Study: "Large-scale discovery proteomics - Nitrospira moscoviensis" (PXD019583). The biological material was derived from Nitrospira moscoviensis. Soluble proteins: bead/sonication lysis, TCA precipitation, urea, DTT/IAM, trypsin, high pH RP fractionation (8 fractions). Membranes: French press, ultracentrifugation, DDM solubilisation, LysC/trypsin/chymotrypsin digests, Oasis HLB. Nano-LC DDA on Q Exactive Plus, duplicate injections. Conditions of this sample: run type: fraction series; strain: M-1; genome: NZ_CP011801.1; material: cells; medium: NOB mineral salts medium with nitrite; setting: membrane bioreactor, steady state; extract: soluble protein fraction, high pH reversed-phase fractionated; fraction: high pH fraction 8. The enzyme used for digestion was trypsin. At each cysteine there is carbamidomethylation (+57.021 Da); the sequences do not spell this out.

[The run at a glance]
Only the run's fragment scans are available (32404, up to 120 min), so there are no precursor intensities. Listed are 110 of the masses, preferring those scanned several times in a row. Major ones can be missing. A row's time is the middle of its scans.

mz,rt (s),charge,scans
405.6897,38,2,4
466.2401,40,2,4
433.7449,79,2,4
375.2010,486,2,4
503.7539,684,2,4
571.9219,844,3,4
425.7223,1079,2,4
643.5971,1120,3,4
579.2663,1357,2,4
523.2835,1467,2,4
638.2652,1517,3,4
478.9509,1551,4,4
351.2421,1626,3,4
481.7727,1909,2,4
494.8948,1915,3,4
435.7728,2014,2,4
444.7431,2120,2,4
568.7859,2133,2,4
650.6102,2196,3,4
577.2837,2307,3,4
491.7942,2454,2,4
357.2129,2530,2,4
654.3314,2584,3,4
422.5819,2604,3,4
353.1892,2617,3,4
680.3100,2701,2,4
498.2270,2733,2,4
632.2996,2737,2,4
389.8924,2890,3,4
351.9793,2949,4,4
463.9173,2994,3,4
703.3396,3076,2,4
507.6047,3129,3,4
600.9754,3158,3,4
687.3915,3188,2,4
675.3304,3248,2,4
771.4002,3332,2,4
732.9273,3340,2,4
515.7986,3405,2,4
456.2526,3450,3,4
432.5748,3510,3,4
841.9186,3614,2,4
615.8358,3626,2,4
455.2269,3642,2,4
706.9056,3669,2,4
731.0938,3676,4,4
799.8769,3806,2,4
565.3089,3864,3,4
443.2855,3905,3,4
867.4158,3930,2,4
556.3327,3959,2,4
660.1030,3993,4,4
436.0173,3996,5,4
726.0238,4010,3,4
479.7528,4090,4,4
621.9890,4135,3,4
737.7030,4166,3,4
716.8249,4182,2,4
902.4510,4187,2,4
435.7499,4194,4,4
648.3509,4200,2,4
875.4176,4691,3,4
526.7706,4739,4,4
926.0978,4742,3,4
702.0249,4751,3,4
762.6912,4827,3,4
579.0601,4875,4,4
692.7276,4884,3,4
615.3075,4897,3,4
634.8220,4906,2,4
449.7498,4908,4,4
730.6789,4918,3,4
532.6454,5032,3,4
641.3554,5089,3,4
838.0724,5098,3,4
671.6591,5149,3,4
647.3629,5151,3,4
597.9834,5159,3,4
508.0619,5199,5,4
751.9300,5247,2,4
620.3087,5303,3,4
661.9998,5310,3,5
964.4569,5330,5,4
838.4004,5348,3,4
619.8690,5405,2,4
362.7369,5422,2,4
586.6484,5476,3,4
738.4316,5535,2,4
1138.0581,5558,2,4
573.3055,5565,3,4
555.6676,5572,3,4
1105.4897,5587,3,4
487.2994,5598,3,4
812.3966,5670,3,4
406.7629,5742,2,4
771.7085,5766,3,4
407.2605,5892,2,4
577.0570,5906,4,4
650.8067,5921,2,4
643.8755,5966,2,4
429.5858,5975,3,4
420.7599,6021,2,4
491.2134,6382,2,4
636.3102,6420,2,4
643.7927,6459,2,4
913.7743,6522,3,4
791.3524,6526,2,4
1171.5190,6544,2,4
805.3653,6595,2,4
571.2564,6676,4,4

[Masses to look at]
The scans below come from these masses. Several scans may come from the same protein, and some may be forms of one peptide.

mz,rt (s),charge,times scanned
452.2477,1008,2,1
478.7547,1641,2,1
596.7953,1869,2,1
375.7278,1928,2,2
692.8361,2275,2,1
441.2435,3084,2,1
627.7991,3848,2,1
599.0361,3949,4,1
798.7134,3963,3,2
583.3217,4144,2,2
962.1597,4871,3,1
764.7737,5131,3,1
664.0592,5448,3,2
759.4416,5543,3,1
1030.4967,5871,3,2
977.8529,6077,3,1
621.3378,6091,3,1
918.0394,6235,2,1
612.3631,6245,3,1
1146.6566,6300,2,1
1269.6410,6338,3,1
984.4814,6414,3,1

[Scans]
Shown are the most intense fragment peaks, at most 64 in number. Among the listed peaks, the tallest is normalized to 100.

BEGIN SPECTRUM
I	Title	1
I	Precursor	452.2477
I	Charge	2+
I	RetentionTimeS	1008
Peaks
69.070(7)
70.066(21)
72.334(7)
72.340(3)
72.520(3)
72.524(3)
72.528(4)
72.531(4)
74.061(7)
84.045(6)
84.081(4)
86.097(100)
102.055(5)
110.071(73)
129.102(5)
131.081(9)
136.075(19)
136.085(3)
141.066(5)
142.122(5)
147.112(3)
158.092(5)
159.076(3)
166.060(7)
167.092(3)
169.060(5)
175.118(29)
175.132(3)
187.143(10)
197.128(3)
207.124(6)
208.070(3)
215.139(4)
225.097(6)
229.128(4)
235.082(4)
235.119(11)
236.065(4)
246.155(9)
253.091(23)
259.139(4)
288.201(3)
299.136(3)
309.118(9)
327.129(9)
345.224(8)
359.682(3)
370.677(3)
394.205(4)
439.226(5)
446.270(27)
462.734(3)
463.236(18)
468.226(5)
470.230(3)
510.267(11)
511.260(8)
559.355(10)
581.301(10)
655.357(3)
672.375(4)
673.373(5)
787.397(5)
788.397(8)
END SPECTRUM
Putative peptide: EGGTLTVAR
Estimated confidence: secure, 99%
Interpreted peaks: 175.118: y1 +R; 246.155: y2 +A; 345.224: y3 +V; 446.270: y4 +T; 559.355: y5 +L; 158.092: y1-17; 229.128: y2-17; 169.060: b2-18; 327.129: b4-18; 102.055: a1; 159.076: a2; 74.061: imm(T); 84.045: imm(E-18); 86.097: imm(L/I)

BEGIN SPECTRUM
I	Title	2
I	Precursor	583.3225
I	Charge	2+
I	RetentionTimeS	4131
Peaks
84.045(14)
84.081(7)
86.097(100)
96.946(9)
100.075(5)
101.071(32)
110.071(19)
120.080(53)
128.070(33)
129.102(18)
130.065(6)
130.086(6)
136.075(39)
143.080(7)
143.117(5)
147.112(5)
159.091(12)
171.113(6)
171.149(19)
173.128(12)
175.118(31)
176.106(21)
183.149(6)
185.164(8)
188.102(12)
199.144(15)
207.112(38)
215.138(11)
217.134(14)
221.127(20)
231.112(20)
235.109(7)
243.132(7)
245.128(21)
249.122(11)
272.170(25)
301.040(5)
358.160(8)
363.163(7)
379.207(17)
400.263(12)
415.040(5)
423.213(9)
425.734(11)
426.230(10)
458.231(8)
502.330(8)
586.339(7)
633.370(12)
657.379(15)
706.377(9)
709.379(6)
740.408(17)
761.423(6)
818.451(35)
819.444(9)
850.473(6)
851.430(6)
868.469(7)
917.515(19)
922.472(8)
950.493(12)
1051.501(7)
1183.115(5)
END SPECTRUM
Putative peptide: FTVGQMLLTR
Estimated confidence: secure, 99%
Interpreted peaks: 175.118: y1 +R; 502.330: y4 +LLT; 633.370: y5 +M; 761.423: y6 +Q; 818.451: y7 +G; 917.515: y8 +V; 249.122: b2 +FT; 231.112: b2-18; 221.127: a2; 84.045: imm(Q-17); 86.097: imm(L/I); 101.071: imm(Q); 120.080: imm(F)

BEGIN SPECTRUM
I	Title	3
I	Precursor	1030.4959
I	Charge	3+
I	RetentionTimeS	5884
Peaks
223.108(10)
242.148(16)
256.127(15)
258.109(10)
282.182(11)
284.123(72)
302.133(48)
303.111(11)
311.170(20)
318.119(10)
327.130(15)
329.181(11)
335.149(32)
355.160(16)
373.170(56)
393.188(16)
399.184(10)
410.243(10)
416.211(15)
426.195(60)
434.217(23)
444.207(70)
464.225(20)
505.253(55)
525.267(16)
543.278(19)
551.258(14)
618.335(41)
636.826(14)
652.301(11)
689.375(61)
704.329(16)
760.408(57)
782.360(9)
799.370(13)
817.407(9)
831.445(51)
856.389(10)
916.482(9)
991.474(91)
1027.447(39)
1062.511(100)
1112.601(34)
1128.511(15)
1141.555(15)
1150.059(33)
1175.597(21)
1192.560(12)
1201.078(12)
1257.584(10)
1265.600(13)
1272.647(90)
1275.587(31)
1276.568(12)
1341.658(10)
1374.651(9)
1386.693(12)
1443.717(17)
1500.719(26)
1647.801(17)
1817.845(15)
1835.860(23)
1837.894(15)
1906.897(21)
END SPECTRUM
Putative peptide: DSVAAVFTPGTHASTFGGNPLACAAALAVCR
Estimated confidence: secure, 99%
Interpreted peaks: 335.149: y2 +CR; 434.217: y3 +V; 505.253: y4 +A; 618.335: y5 +L; 689.375: y6 +A; 760.408: y7 +A; 831.445: y8 +A; 991.474: y9 +C; 1062.511: y10 +A; 1175.597: y11 +L; 1272.647: y12 +P; 636.826: y12^2+; 1386.693: y13 +N; 1443.717: y14 +G; 1500.719: y15 +G; 1647.801: y16 +F; 1835.860: y18 +ST; 1906.897: y19 +A; 1150.059: y23^2+; 302.133: b3 +DSV; 373.170: b4 +A; 444.207: b5 +A; 543.278: b6 +V; 1817.845: b19; 318.119: y2-17; 1141.555: y23-17^2+; 1265.600: y25-17^2+; 284.123: b3-18; 355.160: b4-18; 426.195: b5-18; 525.267: b6-18; 1192.560: b25-17^2+; 416.211: a5; 242.148: int(VAA); 256.127: int(TPG); 282.182: int(PLA); 303.111: int(ACA); 329.181: int(SVAA); 393.188: int(PGTH); 464.225: int(PGTHA); 551.258: int(PGTHAS)

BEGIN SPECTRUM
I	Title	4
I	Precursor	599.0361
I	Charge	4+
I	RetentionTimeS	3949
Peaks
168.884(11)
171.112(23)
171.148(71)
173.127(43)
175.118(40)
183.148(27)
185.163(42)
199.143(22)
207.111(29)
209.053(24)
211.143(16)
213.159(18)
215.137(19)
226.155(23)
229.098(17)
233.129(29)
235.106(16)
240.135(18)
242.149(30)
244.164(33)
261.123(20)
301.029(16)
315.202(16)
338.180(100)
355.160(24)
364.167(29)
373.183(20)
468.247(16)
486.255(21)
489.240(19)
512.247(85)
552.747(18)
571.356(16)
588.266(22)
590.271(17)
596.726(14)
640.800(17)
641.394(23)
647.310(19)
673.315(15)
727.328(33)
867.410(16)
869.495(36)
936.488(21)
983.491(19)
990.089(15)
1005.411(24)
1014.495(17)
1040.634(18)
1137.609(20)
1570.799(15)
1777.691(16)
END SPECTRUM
Putative peptide: TPQGQPYLYAVAVYDHHDYR
Estimated confidence: probable, 90%
Interpreted peaks: 175.118: y1 +R; 338.180: y2 +Y; 590.271: y4 +HD; 727.328: y5 +H; 364.167: y5^2+; 1005.411: y7 +YD; 552.747: y8^2+ +V; 588.266: y9^2+ +A; 673.315: y11^2+ +AV; 512.247: b5; 355.160: y5-18^2+; 171.112: a2; 242.149: int(AVA)

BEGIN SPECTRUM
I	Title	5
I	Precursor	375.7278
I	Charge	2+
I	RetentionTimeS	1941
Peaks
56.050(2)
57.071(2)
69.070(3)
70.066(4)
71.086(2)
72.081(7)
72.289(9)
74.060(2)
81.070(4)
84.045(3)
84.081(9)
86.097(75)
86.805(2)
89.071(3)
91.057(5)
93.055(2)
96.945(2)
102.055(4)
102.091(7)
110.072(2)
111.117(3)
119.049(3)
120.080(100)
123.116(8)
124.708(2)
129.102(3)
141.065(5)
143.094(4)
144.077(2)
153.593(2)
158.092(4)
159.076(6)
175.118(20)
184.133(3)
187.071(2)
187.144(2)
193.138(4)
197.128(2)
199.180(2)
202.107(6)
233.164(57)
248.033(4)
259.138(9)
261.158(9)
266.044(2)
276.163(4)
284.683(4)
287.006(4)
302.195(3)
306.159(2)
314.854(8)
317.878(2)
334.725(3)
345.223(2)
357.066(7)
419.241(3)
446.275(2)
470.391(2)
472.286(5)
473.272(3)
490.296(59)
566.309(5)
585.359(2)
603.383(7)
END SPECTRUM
Putative peptide: FTKLGGK
Estimated confidence: uncertain, 40%
Competing matches: something unlisted [uncertain, 60%]
Interpreted peaks: 261.158: y3 +GGK; 603.383: y6 +TKL; 302.195: y6^2+; 490.296: b4; 129.102: y1-18; 472.286: b4-18; 473.272: b4-17; 74.060: imm(T); 84.081: imm(K-17); 86.097: imm(L/I); 120.080: imm(F)

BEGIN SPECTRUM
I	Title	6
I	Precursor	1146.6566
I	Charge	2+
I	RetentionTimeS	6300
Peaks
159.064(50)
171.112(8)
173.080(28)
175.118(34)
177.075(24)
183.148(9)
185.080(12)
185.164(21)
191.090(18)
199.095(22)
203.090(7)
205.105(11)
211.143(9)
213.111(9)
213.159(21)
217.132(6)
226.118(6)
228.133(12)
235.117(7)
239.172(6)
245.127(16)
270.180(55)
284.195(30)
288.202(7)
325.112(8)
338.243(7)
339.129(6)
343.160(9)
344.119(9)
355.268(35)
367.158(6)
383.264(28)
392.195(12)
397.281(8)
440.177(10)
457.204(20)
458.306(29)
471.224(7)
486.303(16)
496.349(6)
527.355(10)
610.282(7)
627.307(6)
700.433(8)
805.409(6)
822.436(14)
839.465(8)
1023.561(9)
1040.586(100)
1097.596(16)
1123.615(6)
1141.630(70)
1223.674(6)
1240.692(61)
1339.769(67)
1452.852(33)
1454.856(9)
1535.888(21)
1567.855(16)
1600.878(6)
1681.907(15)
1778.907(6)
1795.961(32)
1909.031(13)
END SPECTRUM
Putative peptide: VIGILNNDIVVTPGWLEGLLR as its M+1 isotope
Estimated confidence: probable, 90%
Interpreted peaks: 175.118: y1 +R; 288.202: y2 +L; 458.306: y4 +GL; 700.433: y6 +LE; 1040.586: y9 +PGW; 1141.630: y10 +T; 1240.692: y11 +V; 1339.769: y12 +V; 1452.852: y13 +I; 1681.907: y15 +ND; 1795.961: y16 +N; 1909.031: y17 +L; 213.159: b2 +VI; 270.180: b3 +G; 383.264: b4 +I; 496.349: b5 +L; 839.465: b8 +NND; 1023.561: y9-17; 1123.615: y10-18; 1223.674: y11-17; 822.436: b8-17; 185.164: a2; 355.268: a4; 171.112: int(IG); 228.133: int(LN); 284.195: int(IGI); 343.160: int(NDI); 344.119: int(NND); 397.281: int(IGIL); 457.204: int(LNND)

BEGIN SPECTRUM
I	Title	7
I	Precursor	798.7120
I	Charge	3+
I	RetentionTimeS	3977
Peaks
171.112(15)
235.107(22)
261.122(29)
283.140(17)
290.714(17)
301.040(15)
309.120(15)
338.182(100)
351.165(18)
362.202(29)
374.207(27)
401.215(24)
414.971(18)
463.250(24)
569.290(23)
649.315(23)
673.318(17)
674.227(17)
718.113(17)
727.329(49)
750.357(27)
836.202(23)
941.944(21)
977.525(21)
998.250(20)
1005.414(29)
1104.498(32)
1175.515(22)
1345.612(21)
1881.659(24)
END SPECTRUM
Putative peptide: TPQGQPYLYAVAVYDHHDYR as its M+1 isotope
Estimated confidence: probable, 90%
Interpreted peaks: 338.182: y2 +YR; 727.329: y5 +HHD; 1005.414: y7 +YD; 1104.498: y8 +V; 1175.515: y9 +A; 1345.612: y11 +AV; 673.318: y11^2+; 171.112: a2; 283.140: int(PQG); 374.207: int(PYL)

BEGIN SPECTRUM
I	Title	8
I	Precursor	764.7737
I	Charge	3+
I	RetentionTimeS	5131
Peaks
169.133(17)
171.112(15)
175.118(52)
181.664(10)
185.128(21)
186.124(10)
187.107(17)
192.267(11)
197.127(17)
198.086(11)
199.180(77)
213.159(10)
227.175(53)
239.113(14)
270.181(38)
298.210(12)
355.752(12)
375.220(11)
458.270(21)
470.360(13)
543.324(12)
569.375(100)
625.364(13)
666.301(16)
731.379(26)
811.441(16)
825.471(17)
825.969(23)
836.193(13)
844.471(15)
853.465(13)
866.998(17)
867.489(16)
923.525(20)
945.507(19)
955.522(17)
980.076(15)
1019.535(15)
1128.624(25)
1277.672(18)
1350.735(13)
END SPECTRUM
Putative peptide: IGVILM[Oxidation]AATNRPEILDPALLR
Estimated confidence: probable, 90%
Interpreted peaks: 175.118: y1 +R; 569.375: y5; 825.471: y15^2+; 955.522: y17^2+ +LM[Oxidation]; 171.112: b2 +IG; 270.181: b3 +V; 923.525: y17-64^2+; 853.465: b16-18^2+; 298.210: int(ALL); 825.969: y15^2+ isotope

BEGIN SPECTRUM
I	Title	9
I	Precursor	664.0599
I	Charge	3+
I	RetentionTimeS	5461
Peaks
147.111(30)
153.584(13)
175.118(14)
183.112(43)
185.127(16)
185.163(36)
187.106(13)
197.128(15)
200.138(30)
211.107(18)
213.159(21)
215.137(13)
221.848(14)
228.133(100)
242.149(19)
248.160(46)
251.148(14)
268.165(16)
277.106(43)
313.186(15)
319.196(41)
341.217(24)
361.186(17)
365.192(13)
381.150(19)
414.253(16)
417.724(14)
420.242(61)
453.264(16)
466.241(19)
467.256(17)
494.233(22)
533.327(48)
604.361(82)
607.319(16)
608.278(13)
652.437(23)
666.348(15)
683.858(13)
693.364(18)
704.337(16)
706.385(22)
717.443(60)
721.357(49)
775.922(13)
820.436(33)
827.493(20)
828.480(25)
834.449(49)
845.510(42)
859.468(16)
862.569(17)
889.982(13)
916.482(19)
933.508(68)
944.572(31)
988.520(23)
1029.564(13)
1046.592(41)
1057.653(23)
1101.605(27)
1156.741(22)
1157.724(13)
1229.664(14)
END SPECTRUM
Putative peptide: INIENHLVLVQLALTATK
Estimated confidence: secure, 99%
Interpreted peaks: 147.111: y1 +K; 248.160: y2 +T; 319.196: y3 +A; 420.242: y4 +T; 533.327: y5 +L; 604.361: y6 +A; 717.443: y7 +L; 845.510: y8 +Q; 944.572: y9 +V; 1057.653: y10 +L; 228.133: b2 +IN; 341.217: b3 +I; 721.357: b6 +ENH; 361.186: b6^2+; 834.449: b7 +L; 417.724: b7^2+; 933.508: b8 +V; 467.256: b8^2+; 1046.592: b9 +L; 827.493: y8-18; 828.480: y8-17; 414.253: y8-18^2+; 211.107: b2-17; 704.337: b6-17; 916.482: b8-17; 1029.564: b9-17; 200.138: a2; 693.364: a6; 185.127: int(LA); 185.163: int(LV-28); 197.128: int(LT-18); 213.159: int(LV); 215.137: int(LT); 242.149: int(QL); 251.148: int(HL); 313.186: int(QLA); 365.192: int(NHL); 381.150: int(ENH); 494.233: int(IENH)

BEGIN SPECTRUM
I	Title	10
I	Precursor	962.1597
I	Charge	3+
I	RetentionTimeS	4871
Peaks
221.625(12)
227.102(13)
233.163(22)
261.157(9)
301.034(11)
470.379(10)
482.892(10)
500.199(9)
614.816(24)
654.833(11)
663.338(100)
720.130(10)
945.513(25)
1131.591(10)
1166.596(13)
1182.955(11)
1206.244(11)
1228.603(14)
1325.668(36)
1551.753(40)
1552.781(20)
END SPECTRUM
Putative peptide: FLADGLTGLTELTPEPPADGSSASGKPVR as its M+1 isotope
Estimated confidence: uncertain, 60%
Competing matches: something unlisted [uncertain, 40%]
Interpreted peaks: 945.513: y10; 1131.591: y12 +AD; 1228.603: y13 +P; 614.816: y13^2+; 1325.668: y14 +P; 663.338: y14^2+; 1551.753: y16 +PE; 261.157: b2 +FL; 654.833: y14-17^2+; 233.163: a2; 227.102: int(PE)

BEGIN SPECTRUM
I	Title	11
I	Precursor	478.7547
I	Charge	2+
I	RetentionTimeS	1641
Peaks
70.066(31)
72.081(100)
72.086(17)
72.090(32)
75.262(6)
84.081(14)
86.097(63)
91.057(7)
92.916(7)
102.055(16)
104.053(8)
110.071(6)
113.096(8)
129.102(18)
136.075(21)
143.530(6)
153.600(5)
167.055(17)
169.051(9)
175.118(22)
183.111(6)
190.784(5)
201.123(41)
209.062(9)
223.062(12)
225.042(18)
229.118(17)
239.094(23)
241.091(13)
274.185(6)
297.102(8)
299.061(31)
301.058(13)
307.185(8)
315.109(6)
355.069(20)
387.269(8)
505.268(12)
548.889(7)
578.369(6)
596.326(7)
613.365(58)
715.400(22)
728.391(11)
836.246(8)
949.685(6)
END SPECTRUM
Putative peptide: VEDPELVR
Estimated confidence: secure, 99%
Interpreted peaks: 175.118: y1 +R; 274.185: y2 +V; 387.269: y3 +L; 613.365: y5 +PE; 307.185: y5^2+; 728.391: y6 +D; 229.118: b2 +VE; 201.123: a2; 70.066: imm(P); 72.081: imm(V); 86.097: imm(L/I); 102.055: imm(E)

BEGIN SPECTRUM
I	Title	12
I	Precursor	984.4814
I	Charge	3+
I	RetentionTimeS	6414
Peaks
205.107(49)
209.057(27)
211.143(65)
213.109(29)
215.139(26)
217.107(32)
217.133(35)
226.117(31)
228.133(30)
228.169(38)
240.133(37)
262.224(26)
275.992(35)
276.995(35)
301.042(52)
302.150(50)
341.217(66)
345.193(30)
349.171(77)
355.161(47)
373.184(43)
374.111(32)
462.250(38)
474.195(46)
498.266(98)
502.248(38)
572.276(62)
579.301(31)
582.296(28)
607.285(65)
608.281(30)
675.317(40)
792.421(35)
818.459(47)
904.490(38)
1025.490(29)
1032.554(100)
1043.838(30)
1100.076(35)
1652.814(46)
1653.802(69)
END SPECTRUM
Putative peptide: GFEPLMP[Oxidation]GFAYAPFNDFGAIESLISDK as its M+2 isotope
Estimated confidence: outside chance, 35%
Competing matches: GFEPLM[Oxidation]PGFAYAPFNDFGAIESLISDK as its M+2 isotope [outside chance, 20%]; something unlisted [uncertain, 45%]
Interpreted peaks for the first candidate: 349.171: y3 +SDK; 462.250: y4 +I; 904.490: y8; 1032.554: y10 +GA; 1652.814: y15; 675.317: b6

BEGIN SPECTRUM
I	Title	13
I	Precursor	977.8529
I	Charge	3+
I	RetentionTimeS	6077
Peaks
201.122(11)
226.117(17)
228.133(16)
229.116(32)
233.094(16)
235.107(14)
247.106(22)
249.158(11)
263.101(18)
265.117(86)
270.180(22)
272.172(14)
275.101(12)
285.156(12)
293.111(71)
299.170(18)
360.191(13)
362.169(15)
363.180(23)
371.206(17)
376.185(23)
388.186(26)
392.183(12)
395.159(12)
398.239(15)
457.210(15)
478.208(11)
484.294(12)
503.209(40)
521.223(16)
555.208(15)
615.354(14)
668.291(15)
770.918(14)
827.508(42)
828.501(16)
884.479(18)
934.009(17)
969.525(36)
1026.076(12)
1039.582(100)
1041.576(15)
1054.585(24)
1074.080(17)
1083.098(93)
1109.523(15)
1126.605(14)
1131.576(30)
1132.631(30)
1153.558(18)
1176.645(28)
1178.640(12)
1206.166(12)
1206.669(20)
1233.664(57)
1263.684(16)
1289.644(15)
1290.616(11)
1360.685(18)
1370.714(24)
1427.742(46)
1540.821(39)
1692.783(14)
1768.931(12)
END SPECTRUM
Putative peptide: EYIDFVGGIAVNILGHGHPDLVQAIQR
Estimated confidence: secure, 99%
Interpreted peaks: 615.354: y5; 827.508: y7 +LV; 1039.582: y9 +PD; 1176.645: y10 +H; 1233.664: y11 +G; 1370.714: y12 +H; 1427.742: y13 +G; 1540.821: y14 +L; 770.918: y14^2+; 884.479: y16^2+ +NI; 934.009: y17^2+ +V; 969.525: y18^2+ +A; 1026.076: y19^2+ +I; 1054.585: y20^2+ +G; 1083.098: y21^2+ +G; 1132.631: y22^2+ +V; 1206.166: y23^2+ +F; 1263.684: y24^2+ +D; 293.111: b2 +EY; 521.223: b4 +ID; 668.291: b5 +F; 1074.080: y21-18^2+; 275.101: b2-18; 388.186: b3-18; 503.209: b4-18; 265.117: a2; 201.122: int(ID-28); 228.133: int(NI); 229.116: int(ID); 235.107: int(DF-28); 263.101: int(DF); 285.156: int(AVN); 299.170: int(VQA); 362.169: int(DFV); 376.185: int(IDF); 398.239: int(IAVN); 1206.669: y23^2+ isotope

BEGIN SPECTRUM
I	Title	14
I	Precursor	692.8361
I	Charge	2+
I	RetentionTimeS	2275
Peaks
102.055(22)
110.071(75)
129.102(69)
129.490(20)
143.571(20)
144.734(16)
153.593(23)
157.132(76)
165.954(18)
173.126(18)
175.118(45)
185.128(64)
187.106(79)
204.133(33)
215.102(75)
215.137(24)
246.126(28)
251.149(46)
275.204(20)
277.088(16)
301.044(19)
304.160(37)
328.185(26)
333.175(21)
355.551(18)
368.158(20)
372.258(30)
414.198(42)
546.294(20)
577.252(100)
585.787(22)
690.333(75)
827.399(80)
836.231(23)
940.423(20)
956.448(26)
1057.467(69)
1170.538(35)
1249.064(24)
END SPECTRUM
Putative peptide: DVITEHIGSEER
Estimated confidence: secure, 99%
Interpreted peaks: 175.118: y1 +R; 304.160: y2 +E; 577.252: y5 +GSE; 690.333: y6 +I; 827.399: y7 +H; 414.198: y7^2+; 956.448: y8 +E; 1057.467: y9 +T; 585.787: y10^2+ +I; 215.102: b2 +DV; 328.185: b3 +I; 187.106: a2; 215.137: int(IT); 251.149: int(HI); 102.055: imm(E); 110.071: imm(H)

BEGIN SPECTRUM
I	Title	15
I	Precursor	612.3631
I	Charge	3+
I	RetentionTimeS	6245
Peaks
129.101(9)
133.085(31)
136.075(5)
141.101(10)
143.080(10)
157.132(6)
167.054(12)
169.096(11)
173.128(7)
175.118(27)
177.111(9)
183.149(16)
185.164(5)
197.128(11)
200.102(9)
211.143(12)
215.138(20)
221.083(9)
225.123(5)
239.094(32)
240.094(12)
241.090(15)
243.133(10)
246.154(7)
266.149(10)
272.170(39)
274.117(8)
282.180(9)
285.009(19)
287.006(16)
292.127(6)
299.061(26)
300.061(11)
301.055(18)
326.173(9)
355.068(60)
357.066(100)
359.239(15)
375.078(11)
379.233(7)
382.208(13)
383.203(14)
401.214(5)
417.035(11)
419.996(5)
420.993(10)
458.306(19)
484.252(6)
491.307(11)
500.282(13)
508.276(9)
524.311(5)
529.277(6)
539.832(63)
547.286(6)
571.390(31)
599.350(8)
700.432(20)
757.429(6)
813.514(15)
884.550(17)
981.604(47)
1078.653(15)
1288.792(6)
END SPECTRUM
Putative peptide: AAGFSLPLPPALELVIAR
Estimated confidence: secure, 99%
Interpreted peaks: 175.118: y1 +R; 246.154: y2 +A; 359.239: y3 +I; 458.306: y4 +V; 571.390: y5 +L; 700.432: y6 +E; 813.514: y7 +L; 884.550: y8 +A; 981.604: y9 +P; 491.307: y9^2+; 1078.653: y10 +P; 539.832: y10^2+; 1288.792: y12 +PL; 143.080: b2 +AA; 200.102: b3 +G; 547.286: b6 +FSL; 757.429: b8 +PL; 529.277: b6-18; 266.149: int(PPA); 274.117: int(GFS-18); 282.180: int(PAL); 292.127: int(GFS); 379.233: int(LPPA); 508.276: int(PPALE)

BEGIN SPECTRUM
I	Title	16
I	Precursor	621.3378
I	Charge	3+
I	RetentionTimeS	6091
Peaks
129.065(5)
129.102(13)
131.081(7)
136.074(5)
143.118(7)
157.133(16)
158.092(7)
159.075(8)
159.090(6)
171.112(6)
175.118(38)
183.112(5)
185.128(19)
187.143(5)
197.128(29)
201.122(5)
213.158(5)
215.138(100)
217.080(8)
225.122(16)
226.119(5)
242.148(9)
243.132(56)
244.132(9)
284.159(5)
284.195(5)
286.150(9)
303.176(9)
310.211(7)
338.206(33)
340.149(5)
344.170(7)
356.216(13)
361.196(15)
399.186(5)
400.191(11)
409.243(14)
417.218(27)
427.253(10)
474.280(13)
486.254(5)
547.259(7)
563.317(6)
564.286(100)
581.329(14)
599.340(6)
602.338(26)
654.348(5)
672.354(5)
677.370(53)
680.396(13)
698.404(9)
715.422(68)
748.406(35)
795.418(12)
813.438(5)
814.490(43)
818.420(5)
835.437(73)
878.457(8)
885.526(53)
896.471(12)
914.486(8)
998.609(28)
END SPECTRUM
Putative peptide: EIDKLVDTLSAIFNQR
Estimated confidence: secure, 99%
Interpreted peaks: 175.118: y1 +R; 303.176: y2 +Q; 417.218: y3 +N; 564.286: y4 +F; 677.370: y5 +I; 748.406: y6 +A; 835.437: y7 +S; 243.132: b2 +EI; 486.254: b4 +DK; 599.340: b5 +L; 698.404: b6 +V; 813.438: b7 +D; 914.486: b8 +T; 158.092: y1-17; 286.150: y2-17; 400.191: y3-17; 547.259: y4-17; 225.122: b2-18; 340.149: b3-18; 581.329: b5-18; 680.396: b6-18; 795.418: b7-18; 896.471: b8-18; 215.138: a2; 131.081: int(SA-28); 157.133: int(AI-28); 159.075: int(SA); 183.112: int(LS-18); 185.128: int(AI); 201.122: int(LS); 213.158: int(LV); 217.080: int(DT)
Probably co-isolated: ELLAVLQLWR/2 at m/z 620.87, with 356.216: b3; 361.196: y2; 427.253: b4; 474.280: y3; 602.338: y4; 715.422: y5; 814.490: y6; 885.526: y7; 998.609: y8

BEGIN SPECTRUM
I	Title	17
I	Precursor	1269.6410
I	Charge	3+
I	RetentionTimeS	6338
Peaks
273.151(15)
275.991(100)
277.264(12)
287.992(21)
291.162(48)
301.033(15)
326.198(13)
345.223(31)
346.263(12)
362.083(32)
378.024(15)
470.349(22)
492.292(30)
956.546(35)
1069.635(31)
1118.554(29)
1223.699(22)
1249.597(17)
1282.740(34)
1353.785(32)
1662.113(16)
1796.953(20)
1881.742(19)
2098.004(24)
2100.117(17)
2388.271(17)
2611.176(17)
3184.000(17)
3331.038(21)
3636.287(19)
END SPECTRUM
Putative peptide: HVALAPDADLDMVAGMTPGFSGADLANVINEAALLAVR as its M+1 isotope
Estimated confidence: uncertain, 60%
Competing matches: something unlisted [uncertain, 40%]
Interpreted peaks: 345.223: y3 +AVR; 956.546: y9; 1069.635: y10 +I; 1282.740: y12 +NV; 1353.785: y13 +A; 1796.953: y18; 492.292: b5; 1118.554: b11; 1249.597: b12 +M

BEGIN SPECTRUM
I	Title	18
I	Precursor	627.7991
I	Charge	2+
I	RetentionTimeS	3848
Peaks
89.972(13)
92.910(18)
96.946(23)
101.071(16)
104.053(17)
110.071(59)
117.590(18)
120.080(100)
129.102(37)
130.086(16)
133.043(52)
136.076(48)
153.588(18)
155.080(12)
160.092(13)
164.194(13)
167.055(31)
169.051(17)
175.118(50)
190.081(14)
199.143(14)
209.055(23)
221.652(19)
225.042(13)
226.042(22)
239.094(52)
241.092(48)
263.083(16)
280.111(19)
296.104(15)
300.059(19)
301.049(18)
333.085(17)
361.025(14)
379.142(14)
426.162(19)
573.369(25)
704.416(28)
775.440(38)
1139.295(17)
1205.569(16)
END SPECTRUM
Putative peptide: GDCFAMIVVSR
Estimated confidence: secure, 99%
Interpreted peaks: 175.118: y1 +R; 573.369: y5; 704.416: y6 +M; 775.440: y7 +A; 333.085: b3 +GDC; 379.142: int(CFA); 104.053: imm(M); 120.080: imm(F); 133.043: imm(C(cam))

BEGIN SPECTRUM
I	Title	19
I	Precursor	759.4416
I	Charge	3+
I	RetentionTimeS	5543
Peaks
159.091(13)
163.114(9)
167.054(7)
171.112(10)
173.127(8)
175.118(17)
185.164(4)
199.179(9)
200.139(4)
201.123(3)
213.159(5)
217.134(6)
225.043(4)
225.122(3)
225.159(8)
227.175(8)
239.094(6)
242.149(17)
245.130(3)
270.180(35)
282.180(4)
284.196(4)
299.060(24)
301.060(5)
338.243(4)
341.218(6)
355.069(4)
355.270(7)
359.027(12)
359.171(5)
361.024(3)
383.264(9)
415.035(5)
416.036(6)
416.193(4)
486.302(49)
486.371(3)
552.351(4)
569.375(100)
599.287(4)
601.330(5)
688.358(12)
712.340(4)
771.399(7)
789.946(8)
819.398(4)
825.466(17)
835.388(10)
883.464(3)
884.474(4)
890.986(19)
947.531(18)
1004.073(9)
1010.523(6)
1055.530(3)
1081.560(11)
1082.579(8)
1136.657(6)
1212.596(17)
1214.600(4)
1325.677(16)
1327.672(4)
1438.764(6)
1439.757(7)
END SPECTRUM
Against scan 8, this peptide measures about 16.00 Da lighter. Shared peaks include that scan's b2, b3, y1, y5 and y15^2+. Moved by the same mass, divided by the ion's charge: that scan's y17^2+ to 947.531.
Putative peptide: IGVILMAATNRPEILDPALLR
Estimated confidence: probable, 90%
Interpreted peaks: 175.118: y1 +R; 569.375: y5; 1136.657: y10; 789.946: y14^2+; 825.466: y15^2+ +A; 890.986: y16^2+ +M; 947.531: y17^2+ +L; 1004.073: y18^2+ +I; 171.112: b2 +IG; 270.180: b3 +V; 383.264: b4 +I; 552.351: y5-17; 355.270: a4; 282.180: int(PAL)
Probably co-isolated: SLGPFNPGIWSGNIM[Oxidation]SDPTLR/3 at m/z 759.04, with 201.123: b2; 486.302: y4; 601.330: y5; 688.358: y6; 835.388: y7; 883.464: b9

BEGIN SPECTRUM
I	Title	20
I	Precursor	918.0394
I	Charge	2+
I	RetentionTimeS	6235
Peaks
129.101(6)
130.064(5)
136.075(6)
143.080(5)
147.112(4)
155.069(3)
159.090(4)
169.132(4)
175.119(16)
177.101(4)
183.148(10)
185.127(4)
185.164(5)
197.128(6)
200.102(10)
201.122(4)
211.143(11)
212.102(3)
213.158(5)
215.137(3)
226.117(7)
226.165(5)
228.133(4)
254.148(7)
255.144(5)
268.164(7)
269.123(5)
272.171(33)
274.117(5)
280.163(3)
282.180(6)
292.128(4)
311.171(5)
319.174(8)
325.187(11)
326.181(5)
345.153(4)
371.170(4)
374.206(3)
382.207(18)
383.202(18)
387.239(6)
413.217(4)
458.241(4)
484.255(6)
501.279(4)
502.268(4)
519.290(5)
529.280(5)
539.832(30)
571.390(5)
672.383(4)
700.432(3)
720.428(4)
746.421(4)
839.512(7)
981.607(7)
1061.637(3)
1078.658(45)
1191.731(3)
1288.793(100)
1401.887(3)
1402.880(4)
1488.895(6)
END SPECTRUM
Same neutral mass as scan 15, in a different charge state and at about the same time. Shared peaks include that scan's b3, y1, y5, y6, y9, y10, y10^2+ and y12.
Putative peptide: AAGFSLPLPPALELVIAR
Estimated confidence: secure, 99%
Interpreted peaks: 175.119: y1 +R; 571.390: y5; 700.432: y6 +E; 981.607: y9 +PAL; 1078.658: y10 +P; 539.832: y10^2+; 1191.731: y11 +L; 1288.793: y12 +P; 1401.887: y13 +L; 1488.895: y14 +S; 143.080: b2 +AA; 200.102: b3 +G; 1061.637: y10-17; 529.280: b6-18; 183.148: int(LP-28); 185.127: int(AL); 185.164: int(LV-28); 201.122: int(SL); 211.143: int(LP); 213.158: int(LV); 274.117: int(GFS-18); 282.180: int(PAL); 292.128: int(GFS); 1402.880: y13 isotope

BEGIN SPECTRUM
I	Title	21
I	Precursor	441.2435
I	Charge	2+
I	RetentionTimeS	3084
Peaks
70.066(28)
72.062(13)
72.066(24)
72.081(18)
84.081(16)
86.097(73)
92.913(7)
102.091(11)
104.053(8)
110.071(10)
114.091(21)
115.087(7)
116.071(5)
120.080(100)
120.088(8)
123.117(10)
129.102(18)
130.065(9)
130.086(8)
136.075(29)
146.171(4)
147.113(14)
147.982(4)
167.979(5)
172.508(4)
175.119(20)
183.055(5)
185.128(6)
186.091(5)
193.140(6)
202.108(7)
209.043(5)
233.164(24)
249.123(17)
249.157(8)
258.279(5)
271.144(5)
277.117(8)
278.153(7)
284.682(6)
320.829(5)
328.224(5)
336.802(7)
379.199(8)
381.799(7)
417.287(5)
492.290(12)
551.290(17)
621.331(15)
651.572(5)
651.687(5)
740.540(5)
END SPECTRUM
Putative peptide: FEIITMK
Estimated confidence: secure, 98%
Interpreted peaks: 147.113: y1 +K; 278.153: y2 +M; 379.199: y3 +T; 492.290: y4 +I; 277.117: b2 +FE; 129.102: y1-18; 130.086: y1-17; 249.123: a2; 328.224: int(IIT); 84.081: imm(K-17); 86.097: imm(L/I); 104.053: imm(M); 120.080: imm(F)

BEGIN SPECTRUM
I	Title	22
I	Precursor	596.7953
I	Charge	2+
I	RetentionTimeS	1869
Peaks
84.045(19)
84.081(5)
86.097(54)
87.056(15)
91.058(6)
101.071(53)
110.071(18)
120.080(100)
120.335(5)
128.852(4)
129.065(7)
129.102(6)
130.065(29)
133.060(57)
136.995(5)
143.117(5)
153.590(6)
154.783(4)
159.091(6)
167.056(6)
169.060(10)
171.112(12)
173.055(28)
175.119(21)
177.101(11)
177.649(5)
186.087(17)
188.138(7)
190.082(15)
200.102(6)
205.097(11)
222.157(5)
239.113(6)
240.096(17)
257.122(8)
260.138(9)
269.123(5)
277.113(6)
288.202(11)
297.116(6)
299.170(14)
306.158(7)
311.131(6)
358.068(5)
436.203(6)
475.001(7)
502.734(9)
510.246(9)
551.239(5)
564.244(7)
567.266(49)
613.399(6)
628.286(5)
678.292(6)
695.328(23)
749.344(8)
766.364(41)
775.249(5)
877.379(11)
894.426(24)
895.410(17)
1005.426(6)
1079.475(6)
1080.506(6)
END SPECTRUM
Putative peptide: LGQQAQGGFMR
Estimated confidence: secure, 99%
Interpreted peaks: 175.119: y1 +R; 306.158: y2 +M; 510.246: y4 +GF; 567.266: y5 +G; 695.328: y6 +Q; 766.364: y7 +A; 894.426: y8 +Q; 171.112: b2 +LG; 299.170: b3 +Q; 436.203: y3-17; 749.344: y7-17; 143.117: a2; 177.101: int(GF-28); 186.087: int(GQ); 200.102: int(QA); 205.097: int(GF); 257.122: int(QQ); 84.045: imm(Q-17); 86.097: imm(L/I); 101.071: imm(Q); 120.080: imm(F)

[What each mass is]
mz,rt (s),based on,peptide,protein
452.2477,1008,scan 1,EGGTLTVAR,Uncharacterized protein (A0A0K2GGX9)
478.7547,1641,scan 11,VEDPELVR,ftsH
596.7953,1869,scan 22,LGQQAQGGFMR,ftsH
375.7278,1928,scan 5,FTKLGGK (only a guess),"ftsH, if the peptide is right"
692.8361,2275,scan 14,DVITEHIGSEER,Uncharacterized protein (A0A0K2GGX9)
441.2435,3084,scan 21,FEIITMK,argD
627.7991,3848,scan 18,GDCFAMIVVSR,cobI
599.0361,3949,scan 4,TPQGQPYLYAVAVYDHHDYR,Uncharacterized protein (A0A0K2GGX9)
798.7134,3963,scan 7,TPQGQPYLYAVAVYDHHDYR as its M+1 isotope,Uncharacterized protein (A0A0K2GGX9)
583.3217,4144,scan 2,FTVGQMLLTR,Uncharacterized protein (A0A0K2GGX9)
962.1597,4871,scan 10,FLADGLTGLTELTPEPPADGSSASGKPVR as its M+1 isotope (uncertain),"Uncharacterized protein (A0A0K2GGX9), if the peptide is right"
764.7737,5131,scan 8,IGVILM[Oxidation]AATNRPEILDPALLR,ftsH
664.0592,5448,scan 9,INIENHLVLVQLALTATK,Uncharacterized protein (A0A0K2GH70)
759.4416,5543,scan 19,IGVILMAATNRPEILDPALLR,ftsH
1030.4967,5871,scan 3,DSVAAVFTPGTHASTFGGNPLACAAALAVCR,argD
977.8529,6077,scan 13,EYIDFVGGIAVNILGHGHPDLVQAIQR,argD
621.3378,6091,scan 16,EIDKLVDTLSAIFNQR,argD
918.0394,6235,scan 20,AAGFSLPLPPALELVIAR,Uncharacterized protein (A0A0K2GGX9)
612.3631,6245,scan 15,AAGFSLPLPPALELVIAR,Uncharacterized protein (A0A0K2GGX9)
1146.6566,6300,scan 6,VIGILNNDIVVTPGWLEGLLR as its M+1 isotope,Glycosyl transferase family 2 (A0A0K2GG31)
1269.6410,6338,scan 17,HVALAPDADLDMVAGMTPGFSGADLANVINEAALLAVR as its M+1 isotope (uncertain),"ftsH, if the peptide is right"
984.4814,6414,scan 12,GFEPLMP[Oxidation]GFAYAPFNDFGAIESLISDK as its M+2 isotope (only a guess),"argD, if the peptide is right"

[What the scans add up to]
- Scans 1, 2, 4, 7, 14, 15 and 20: 5 peptides of Uncharacterized protein (NITMOv2_3826, A0A0K2GGX9). These scans cover residues 8-25, 92-103, 151-160, 247-266 and 304-312 of its 458 residues. Scan 10 may belong here too.
- Scans 3, 13, 16 and 21: 4 peptides of Acetylornithine aminotransferase (argD, A0A0K2G7C3). These scans cover residues 40-66, 129-135, 267-297 and 381-396 of its 405 residues. Scan 12 may belong here too.
- Scans 8, 11, 19 and 22: 3 peptides of ATP-dependent zinc metalloprotease FtsH (ftsH, A0A0K2GHB2). These scans cover residues 80-87, 129-139 and 294-314 of its 601 residues. Scans 5 and 17 may belong here too.